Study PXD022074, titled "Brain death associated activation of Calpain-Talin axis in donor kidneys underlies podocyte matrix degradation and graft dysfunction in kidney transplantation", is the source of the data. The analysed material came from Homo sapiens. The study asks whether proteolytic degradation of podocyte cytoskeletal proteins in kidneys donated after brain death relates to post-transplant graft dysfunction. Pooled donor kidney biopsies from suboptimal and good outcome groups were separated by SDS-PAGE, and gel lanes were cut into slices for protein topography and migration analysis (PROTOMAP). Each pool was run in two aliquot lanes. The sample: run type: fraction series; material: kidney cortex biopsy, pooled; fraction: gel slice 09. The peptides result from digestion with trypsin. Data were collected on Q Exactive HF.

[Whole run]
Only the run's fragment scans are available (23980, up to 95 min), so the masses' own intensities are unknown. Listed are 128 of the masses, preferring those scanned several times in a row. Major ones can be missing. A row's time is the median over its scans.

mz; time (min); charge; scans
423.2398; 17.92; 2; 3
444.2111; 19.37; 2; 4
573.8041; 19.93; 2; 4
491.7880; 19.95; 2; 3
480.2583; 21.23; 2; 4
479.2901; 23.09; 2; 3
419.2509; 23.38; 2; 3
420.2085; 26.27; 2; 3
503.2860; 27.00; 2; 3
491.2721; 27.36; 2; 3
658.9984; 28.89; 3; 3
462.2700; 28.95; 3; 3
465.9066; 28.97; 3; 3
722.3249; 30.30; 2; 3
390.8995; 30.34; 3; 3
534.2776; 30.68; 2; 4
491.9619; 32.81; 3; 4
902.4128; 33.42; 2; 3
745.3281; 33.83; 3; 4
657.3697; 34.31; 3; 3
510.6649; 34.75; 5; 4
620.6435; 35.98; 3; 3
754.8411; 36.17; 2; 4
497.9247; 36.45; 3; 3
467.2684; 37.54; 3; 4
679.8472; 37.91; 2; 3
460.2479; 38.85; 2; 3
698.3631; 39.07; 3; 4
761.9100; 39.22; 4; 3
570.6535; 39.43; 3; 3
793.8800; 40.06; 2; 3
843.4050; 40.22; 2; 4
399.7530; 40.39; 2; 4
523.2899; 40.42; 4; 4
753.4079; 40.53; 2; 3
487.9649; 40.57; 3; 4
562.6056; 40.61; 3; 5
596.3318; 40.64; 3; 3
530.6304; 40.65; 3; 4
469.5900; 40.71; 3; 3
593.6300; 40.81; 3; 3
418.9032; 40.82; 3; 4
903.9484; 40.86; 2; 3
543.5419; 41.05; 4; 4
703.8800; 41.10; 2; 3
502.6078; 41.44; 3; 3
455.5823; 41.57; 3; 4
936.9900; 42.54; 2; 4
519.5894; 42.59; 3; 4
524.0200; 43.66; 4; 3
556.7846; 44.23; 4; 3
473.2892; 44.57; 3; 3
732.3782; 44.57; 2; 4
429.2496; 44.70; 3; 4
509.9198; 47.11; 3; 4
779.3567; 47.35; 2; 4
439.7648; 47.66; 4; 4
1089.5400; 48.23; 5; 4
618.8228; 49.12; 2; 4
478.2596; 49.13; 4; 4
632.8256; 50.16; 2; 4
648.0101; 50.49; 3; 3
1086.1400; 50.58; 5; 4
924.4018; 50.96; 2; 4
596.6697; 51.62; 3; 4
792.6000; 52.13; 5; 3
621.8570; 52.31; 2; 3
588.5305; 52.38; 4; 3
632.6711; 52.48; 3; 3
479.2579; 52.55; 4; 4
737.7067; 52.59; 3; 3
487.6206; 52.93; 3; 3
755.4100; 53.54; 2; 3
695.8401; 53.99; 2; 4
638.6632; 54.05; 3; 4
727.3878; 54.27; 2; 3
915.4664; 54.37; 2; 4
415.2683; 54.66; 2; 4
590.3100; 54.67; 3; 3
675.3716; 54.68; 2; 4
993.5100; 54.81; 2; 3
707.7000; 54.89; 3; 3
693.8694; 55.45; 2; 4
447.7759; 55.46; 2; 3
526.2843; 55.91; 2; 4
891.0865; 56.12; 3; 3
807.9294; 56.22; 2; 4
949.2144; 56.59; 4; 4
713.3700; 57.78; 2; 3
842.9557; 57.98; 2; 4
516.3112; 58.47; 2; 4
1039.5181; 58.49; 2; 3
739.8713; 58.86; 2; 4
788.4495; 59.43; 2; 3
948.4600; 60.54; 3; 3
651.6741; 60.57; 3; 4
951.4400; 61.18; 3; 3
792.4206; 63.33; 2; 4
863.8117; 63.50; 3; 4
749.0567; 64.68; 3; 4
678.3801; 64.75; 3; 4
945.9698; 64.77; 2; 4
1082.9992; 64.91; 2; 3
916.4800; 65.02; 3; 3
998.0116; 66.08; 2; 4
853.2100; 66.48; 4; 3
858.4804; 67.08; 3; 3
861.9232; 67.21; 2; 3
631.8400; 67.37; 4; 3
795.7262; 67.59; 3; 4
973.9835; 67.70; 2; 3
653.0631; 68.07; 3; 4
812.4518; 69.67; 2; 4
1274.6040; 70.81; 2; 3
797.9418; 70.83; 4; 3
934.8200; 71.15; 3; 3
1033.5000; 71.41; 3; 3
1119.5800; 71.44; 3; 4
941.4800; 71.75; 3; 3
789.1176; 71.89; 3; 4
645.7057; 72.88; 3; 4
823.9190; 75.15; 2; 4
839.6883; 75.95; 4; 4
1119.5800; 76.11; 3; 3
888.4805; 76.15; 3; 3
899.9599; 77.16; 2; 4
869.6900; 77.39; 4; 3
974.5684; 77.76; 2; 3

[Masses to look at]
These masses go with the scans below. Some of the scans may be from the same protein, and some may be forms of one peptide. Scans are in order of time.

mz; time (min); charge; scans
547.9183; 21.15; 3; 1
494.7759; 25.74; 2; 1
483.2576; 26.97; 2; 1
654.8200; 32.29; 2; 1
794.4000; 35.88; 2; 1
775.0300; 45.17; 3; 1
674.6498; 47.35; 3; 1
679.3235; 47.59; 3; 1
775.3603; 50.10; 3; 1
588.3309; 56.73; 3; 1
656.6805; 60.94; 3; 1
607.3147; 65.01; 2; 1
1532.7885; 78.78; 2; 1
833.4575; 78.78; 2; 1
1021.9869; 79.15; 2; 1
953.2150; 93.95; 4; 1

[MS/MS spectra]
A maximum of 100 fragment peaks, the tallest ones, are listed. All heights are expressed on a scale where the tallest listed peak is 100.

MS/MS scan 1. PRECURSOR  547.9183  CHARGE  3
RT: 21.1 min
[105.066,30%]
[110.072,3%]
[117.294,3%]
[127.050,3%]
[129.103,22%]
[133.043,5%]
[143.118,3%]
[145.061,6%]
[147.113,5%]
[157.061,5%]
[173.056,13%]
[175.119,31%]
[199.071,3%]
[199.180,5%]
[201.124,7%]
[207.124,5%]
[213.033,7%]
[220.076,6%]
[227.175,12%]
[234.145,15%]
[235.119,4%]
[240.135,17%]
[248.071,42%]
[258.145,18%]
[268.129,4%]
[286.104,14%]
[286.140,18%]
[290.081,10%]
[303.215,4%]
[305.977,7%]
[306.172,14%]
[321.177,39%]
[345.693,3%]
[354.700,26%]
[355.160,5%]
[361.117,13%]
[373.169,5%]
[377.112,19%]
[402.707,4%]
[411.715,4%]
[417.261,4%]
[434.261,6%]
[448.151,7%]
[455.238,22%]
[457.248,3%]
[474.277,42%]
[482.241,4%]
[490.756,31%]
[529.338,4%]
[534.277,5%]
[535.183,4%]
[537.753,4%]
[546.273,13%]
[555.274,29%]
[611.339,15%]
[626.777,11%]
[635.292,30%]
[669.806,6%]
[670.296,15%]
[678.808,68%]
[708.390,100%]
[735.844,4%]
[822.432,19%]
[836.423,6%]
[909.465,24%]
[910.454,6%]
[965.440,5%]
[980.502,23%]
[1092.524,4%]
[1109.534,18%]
Match: DGISC[+57.0215]EASNPHGNKR
How sure: firm
Peaks accounted for:
y1 175.119
y2 303.215
y3 417.261
y4 474.277
y5 611.339
y5^2+ 306.172
y6 708.390
y6^2+ 354.700
y7 822.432
y7^2+ 411.715
y8 909.465
y8^2+ 455.238
y9 980.502
y9^2+ 490.756
y10 1109.534
y10^2+ 555.274
y11^2+ 635.292
y12^2+ 678.808
b2 173.056
b3 286.140
b4 373.169
y4-17 457.248
y9-17^2+ 482.241
y10-17 1092.524
y10-18^2+ 546.273
y11-17^2+ 626.777
y12-18^2+ 669.806
y12-17^2+ 670.296
b3-18 268.129
b4-18 355.160
a2 145.061
a3 258.145
int IS 201.124
int PH-28 207.124
int SC[+57.0215]-28 220.076
int PH 235.119
int SC[+57.0215] 248.071
int C[+57.0215]E 290.081
int C[+57.0215]EA 361.117
int SC[+57.0215]E 377.112
int SC[+57.0215]EA 448.151
int PHGNK 534.277
imm. H 110.072
imm. C(cam) 133.043

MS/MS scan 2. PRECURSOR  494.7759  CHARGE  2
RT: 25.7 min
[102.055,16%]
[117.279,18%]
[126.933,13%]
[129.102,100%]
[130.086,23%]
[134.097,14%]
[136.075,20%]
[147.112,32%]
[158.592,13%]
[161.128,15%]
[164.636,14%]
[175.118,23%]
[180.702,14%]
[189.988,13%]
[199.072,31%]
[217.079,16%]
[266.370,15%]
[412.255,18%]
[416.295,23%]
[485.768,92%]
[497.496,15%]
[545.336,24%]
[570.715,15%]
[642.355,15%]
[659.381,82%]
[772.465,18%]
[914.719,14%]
Match: ESLNELRK
How sure: good
Peaks accounted for:
y1 147.112
y3 416.295
y4 545.336
y5 659.381
y6 772.465
b2 217.079
y1-18 129.102
y1-17 130.086
y5-17 642.355
b2-18 199.072
a1 102.055
precursor-18^2+ 485.768

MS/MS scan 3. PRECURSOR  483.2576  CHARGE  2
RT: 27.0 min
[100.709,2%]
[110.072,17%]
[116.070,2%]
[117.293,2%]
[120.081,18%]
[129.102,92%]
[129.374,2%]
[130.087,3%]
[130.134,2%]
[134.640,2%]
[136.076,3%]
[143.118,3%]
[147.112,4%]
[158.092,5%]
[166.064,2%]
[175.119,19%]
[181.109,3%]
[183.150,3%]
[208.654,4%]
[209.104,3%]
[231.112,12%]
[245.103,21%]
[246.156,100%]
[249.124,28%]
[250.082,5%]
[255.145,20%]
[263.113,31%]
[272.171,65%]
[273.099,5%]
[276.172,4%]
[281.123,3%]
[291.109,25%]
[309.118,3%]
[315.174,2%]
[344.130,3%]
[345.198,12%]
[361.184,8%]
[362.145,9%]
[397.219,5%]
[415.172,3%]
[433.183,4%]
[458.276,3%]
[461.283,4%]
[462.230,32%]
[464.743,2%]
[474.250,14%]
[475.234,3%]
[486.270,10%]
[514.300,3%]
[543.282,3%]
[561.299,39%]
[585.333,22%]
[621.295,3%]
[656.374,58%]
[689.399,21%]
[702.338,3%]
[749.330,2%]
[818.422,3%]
Match: EFKVTDAR
How sure: firm
Peaks accounted for:
y1 175.119
y2 246.156
y3 361.184
y4 462.230
y5 561.299
y6 689.399
y6^2+ 345.198
y1-17 158.092
b4-18 486.270
a2 249.124
precursor-18^2+ 474.250
imm. F 120.081

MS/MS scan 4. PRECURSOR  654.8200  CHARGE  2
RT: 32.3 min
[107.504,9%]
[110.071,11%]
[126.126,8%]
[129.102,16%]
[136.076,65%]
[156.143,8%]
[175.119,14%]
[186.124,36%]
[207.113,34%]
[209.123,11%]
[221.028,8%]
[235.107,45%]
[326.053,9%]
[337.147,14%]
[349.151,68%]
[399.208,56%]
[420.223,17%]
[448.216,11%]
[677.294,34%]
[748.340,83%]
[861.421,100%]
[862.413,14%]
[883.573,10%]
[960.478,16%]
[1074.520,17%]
Match: YANVIAYDHSR
How sure: firm
Peaks accounted for:
y1 175.119
y3 399.208
y5 677.294
y6 748.340
y7 861.421
y8 960.478
y9 1074.520
b2 235.107
b3 349.151
b4 448.216
a2 207.113
a4 420.223
imm. H 110.071
imm. Y 136.076

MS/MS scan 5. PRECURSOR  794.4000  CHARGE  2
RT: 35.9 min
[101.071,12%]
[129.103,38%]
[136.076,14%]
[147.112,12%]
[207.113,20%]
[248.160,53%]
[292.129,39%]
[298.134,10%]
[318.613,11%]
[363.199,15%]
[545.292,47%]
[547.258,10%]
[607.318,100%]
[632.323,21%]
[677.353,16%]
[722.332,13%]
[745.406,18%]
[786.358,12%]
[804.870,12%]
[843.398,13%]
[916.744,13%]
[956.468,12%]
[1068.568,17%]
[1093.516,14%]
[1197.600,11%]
Match: AYGVESHVLSPAETK
How sure: good
Peaks accounted for:
y1 147.112
y2 248.160
y5 545.292
y6 632.323
y7 745.406
y10 1068.568
y11 1197.600
y13^2+ 677.353
b3 292.129
b8 843.398
y1-18 129.103
a2 207.113
imm. Y 136.076

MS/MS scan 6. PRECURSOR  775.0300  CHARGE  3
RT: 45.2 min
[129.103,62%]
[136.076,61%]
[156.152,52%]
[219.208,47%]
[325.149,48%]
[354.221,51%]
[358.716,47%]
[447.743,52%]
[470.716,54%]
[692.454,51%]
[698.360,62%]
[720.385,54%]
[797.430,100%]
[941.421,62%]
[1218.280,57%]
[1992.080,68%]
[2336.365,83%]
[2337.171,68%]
Match: NGQRLEVPVEM[+15.9949]NPEGYMTSR
How sure: tentative
Competing matches: NGQRLEVPVEMNPEGYM[+15.9949]TSR (speculative)
Positional isomers that this scan does not fully resolve.
Peaks accounted for, taking the likeliest candidate:
y8^2+ 470.716
b6 698.360
b7 797.430
b8^2+ 447.743
imm. Y 136.076

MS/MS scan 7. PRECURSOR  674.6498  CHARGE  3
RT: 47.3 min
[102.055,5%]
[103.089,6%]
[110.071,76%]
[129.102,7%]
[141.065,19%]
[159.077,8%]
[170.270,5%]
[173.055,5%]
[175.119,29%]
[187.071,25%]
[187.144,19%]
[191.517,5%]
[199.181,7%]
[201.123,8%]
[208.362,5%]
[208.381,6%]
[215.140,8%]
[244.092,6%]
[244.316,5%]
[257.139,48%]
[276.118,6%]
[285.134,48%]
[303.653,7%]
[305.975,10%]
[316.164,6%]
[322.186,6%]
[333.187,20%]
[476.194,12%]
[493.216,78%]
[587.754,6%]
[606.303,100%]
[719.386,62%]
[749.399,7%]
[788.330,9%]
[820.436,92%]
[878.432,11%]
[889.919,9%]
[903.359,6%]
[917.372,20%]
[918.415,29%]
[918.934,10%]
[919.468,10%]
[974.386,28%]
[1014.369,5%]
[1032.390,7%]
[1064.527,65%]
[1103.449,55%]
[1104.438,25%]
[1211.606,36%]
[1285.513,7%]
Match: ADGSWREGDEVTLIC[+57.0215]SAR
How sure: firm
Peaks accounted for:
y1 175.119
y3 333.187
y4 493.216
y5 606.303
y5^2+ 303.653
y6 719.386
y7 820.436
y15^2+ 889.919
b2 187.071
b3 244.092
b9 974.386
b10 1103.449
y3-17 316.164
y4-17 476.194
a2 159.077
int DG 173.055
int TL-28 187.144
int VT 201.123
int TL 215.140
imm. E 102.055

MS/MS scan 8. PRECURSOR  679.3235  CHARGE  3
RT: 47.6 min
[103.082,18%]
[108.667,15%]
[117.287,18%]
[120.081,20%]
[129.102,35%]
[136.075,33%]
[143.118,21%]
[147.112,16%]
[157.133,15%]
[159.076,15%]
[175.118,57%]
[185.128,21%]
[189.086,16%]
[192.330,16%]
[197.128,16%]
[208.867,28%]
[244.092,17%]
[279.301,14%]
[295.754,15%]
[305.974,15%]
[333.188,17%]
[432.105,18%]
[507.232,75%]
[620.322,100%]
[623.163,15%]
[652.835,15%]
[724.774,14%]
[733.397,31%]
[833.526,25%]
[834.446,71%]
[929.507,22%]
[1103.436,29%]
Match: ADGSWREGDEVTLIC[+71.0371]SAR
How sure: tentative
Peaks accounted for:
y1 175.118
y3 333.188
y4 507.232
y5 620.322
y6 733.397
y7 834.446
b3 244.092
b10 1103.436
a2 159.076

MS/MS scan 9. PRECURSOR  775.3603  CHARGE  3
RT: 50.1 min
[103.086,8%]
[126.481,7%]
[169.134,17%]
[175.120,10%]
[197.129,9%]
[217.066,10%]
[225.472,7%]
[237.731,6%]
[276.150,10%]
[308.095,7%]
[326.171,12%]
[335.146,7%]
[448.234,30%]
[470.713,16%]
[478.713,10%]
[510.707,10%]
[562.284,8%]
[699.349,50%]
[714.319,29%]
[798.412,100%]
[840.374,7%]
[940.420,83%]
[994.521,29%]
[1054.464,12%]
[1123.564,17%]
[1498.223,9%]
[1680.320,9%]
Match: N[+0.9840]GQRLEVPVEM[+15.9949]NPEGYMTSR
How sure: fair
Peaks accounted for:
y1 175.120
y6 714.319
y8 940.420
y8^2+ 470.713
y9 1054.464
b6 699.349
b7 798.412
b8^2+ 448.234
b9 994.521
b10 1123.564
b10^2+ 562.284
int VP-28 169.134
int VP 197.129
int EVP 326.171

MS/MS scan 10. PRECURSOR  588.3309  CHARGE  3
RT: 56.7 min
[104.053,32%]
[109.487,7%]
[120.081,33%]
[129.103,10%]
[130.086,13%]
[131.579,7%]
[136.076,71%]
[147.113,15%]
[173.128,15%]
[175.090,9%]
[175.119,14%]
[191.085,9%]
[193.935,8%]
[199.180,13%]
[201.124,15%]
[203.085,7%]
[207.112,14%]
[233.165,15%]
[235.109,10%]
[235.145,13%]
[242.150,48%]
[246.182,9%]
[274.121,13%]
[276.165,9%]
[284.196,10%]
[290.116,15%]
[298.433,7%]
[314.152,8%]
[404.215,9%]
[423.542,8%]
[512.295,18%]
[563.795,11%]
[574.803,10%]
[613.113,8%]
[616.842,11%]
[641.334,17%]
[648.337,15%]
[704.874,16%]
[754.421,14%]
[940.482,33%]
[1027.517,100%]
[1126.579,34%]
Match: AGLILFGNDDKM[+15.9949]LLVK
How sure: good
Peaks accounted for:
y1 147.113
y2 246.182
y10^2+ 574.803
y11^2+ 648.337
y12^2+ 704.874
b3 242.150
y1-18 129.103
y1-17 130.086
b11-18 1126.579
b11-18^2+ 563.795
int GLI 284.196
imm. M 104.053
imm. F 120.081
Probably co-isolated: ISMAAYVSGELEHVTR, 3+, precursor 588.30. Ions: y1 175.119, b2 201.124, y2 276.165, y4 512.295, y5 641.334, y6 754.421, y8 940.482, y9 1027.517

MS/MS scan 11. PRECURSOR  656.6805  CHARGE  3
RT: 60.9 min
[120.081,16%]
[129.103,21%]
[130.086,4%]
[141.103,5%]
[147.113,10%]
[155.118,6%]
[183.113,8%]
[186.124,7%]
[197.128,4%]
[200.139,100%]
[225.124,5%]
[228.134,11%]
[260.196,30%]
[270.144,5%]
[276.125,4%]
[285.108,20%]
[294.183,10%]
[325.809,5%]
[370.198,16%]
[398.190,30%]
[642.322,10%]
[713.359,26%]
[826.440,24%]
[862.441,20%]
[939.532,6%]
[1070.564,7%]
Match: NIQLEDGKMILASNFFK
How sure: firm
Peaks accounted for:
y1 147.113
y2 294.183
y5 642.322
y7 826.440
y8 939.532
y9 1070.564
b2 228.134
b6 713.359
y1-18 129.103
y1-17 130.086
y15-17^2+ 862.441
a2 200.139
int GK 186.124
imm. F 120.081

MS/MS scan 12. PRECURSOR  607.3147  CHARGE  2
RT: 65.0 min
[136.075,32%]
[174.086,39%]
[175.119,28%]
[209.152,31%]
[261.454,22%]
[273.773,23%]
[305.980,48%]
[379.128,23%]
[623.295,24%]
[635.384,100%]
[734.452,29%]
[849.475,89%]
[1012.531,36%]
Match: NSYDVFSLLR
How sure: firm
Peaks accounted for:
y1 175.119
y5 635.384
y6 734.452
y7 849.475
y8 1012.531
a2 174.086
imm. Y 136.075

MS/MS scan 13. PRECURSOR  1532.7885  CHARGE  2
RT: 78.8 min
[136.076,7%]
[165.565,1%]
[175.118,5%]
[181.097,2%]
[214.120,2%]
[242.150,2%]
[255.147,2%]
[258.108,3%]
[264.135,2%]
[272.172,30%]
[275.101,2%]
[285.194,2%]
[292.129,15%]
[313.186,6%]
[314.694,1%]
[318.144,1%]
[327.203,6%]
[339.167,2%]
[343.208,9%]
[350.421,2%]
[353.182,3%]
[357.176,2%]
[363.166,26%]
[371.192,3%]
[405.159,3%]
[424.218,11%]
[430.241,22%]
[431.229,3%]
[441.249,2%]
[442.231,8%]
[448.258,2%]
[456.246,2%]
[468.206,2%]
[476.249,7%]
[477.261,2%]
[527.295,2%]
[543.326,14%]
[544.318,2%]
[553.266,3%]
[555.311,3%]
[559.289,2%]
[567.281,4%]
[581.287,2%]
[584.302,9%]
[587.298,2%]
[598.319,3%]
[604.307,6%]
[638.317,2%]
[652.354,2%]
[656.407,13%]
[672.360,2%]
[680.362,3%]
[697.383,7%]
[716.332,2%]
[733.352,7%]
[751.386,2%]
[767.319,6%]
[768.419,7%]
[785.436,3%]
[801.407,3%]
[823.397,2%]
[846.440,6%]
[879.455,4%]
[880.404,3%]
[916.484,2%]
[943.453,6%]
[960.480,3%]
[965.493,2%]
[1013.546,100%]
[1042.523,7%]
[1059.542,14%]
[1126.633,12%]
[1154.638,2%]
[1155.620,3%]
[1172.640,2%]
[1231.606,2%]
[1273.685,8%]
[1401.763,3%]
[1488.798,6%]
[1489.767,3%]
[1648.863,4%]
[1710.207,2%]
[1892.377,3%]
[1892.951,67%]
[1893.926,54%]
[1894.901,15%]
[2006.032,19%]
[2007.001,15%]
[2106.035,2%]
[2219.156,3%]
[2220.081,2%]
Match: YQALGAELNVLPFC[+57.0215]SQFIPMEIISAPR
How sure: firm
Peaks accounted for:
y1 175.118
y2 272.172
y3 343.208
y4 430.241
y5 543.326
y6 656.407
y7 785.436
y8 916.484
y9 1013.546
y10 1126.633
y11 1273.685
y12 1401.763
y13 1488.798
y16 1892.951
y17 2006.032
y19 2219.156
b2 292.129
b3 363.166
b4 476.249
b6 604.307
b7 733.352
b8 846.440
b9 960.480
b10 1059.542
b11 1172.640
y2-17 255.147
y7-17 768.419
b2-17 275.101
b7-17 716.332
b9-17 943.453
b10-17 1042.523
b11-18 1154.638
b11-17 1155.620
a2 264.135
a4 448.258
int NV 214.120
int ALG 242.150
int GAE 258.108
int QAL 313.186
int LNV 327.203
int ELN-18 339.167
int ELN 357.176
int LGAE 371.192
int PFC[+57.0215] 405.159
int ELNV 456.246
int PFC[+57.0215]SQF 767.319
imm. Y 136.076

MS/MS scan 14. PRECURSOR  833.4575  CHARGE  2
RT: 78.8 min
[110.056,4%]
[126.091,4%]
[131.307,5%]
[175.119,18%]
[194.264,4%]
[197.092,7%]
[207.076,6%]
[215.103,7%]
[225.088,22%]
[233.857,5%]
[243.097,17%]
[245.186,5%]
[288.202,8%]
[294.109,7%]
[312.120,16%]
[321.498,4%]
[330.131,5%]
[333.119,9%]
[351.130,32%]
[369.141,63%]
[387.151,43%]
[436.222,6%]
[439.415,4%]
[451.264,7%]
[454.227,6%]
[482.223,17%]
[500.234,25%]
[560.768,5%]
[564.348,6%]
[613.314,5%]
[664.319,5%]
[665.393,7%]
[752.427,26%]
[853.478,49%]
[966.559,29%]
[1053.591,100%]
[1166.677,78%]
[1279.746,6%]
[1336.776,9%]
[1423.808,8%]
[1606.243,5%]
Match: [+42.0106]-EASGLLSLTSTLYLR
How sure: fair
Peaks accounted for:
y1 175.119
y2 288.202
y3 451.264
y4 564.348
y5 665.393
y6 752.427
y7 853.478
y8 966.559
y9 1053.591
y10 1166.677
y11 1279.746
y12 1336.776
y13 1423.808
b2 243.097
b3 330.131
b4 387.151
b5 500.234
b6 613.314
b2-18 225.088
b3-18 312.120
b4-18 369.141
b5-18 482.223
a2 215.103

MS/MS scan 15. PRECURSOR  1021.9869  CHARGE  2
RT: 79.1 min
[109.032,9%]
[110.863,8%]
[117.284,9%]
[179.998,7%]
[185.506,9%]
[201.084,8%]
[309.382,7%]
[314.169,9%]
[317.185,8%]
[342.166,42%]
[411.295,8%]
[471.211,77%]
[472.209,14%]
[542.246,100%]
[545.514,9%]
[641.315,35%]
Match: [+42.0106]-ADLEAVLADVSYLM[+15.9949]AM[+15.9949]EK
How sure: tentative
Peaks accounted for:
b3 342.166
b4 471.211
b5 542.246
b6 641.315
a2 201.084
a3 314.169

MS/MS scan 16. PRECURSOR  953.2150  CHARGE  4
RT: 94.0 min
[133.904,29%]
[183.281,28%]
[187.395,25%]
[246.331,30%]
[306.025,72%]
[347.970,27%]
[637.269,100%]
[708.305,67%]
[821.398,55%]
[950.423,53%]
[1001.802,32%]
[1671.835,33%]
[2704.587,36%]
Match: LNVFAKPEATEVSPNKGTLSVM[+15.9949]EDSAQEIATC[+57.0215]NSR
How sure: tentative
Peaks accounted for:
y5 637.269
y6 708.305
y7 821.398
y8 950.423

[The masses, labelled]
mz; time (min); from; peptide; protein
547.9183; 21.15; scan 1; DGISC[+57.0215]EASNPHGNKR; BCAM
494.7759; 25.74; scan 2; ESLNELRK; UVRAG
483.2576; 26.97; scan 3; EFKVTDAR; PTPRF (or a close relative)
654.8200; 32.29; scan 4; YANVIAYDHSR; PTPRF (or a close relative)
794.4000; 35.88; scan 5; AYGVESHVLSPAETK; SARDH
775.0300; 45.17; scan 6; NGQRLEVPVEM[+15.9949]NPEGYMTSR (uncertain); BCAM, if the peptide is right
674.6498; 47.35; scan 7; ADGSWREGDEVTLIC[+57.0215]SAR; BCAM
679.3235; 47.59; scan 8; ADGSWREGDEVTLIC[+71.0371]SAR (only a guess); BCAM, if the peptide is right
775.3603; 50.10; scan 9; N[+0.9840]GQRLEVPVEM[+15.9949]NPEGYMTSR (uncertain); BCAM, if the peptide is right
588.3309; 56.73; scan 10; AGLILFGNDDKM[+15.9949]LLVK; ALDH1L1
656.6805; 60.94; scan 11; NIQLEDGKMILASNFFK; ALDH1L1
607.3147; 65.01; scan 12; NSYDVFSLLR; UVRAG
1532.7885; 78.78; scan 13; YQALGAELNVLPFC[+57.0215]SQFIPMEIISAPR; ALDH1L1
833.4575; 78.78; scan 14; [+42.0106]-EASGLLSLTSTLYLR (uncertain); BCAM, if the peptide is right
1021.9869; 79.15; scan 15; [+42.0106]-ADLEAVLADVSYLM[+15.9949]AM[+15.9949]EK (uncertain); GRK2 (or a close relative), if the peptide is right
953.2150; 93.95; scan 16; LNVFAKPEATEVSPNKGTLSVM[+15.9949]EDSAQEIATC[+57.0215]NSR (uncertain); BCAM, if the peptide is right

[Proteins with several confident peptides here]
- Scans 1 and 7: 2 peptides of Basal cell adhesion molecule (BCAM, P50895). These scans cover residues 459-476 and 518-532 of its 628 residues. Scans 6, 8, 9, 14 and 16 may belong here too.
- Scans 2 and 12: 2 peptides of UV radiation resistance-associated gene protein (UVRAG, Q9P2Y5). These scans cover residues 189-198 and 291-298 of its 699 residues.
- Scans 3 and 4: 2 peptides of Receptor-type tyrosine-protein phosphatase F (PTPRF, P10586). These scans cover residues 1381-1391 and 1781-1788 of its 1907 residues. Each could also come from a close relative.
- Scans 10, 11 and 13: 3 peptides of Cytosolic 10-formyltetrahydrofolate dehydrogenase (ALDH1L1, O75891). These scans cover residues 73-99 and 275-307 of its 902 residues.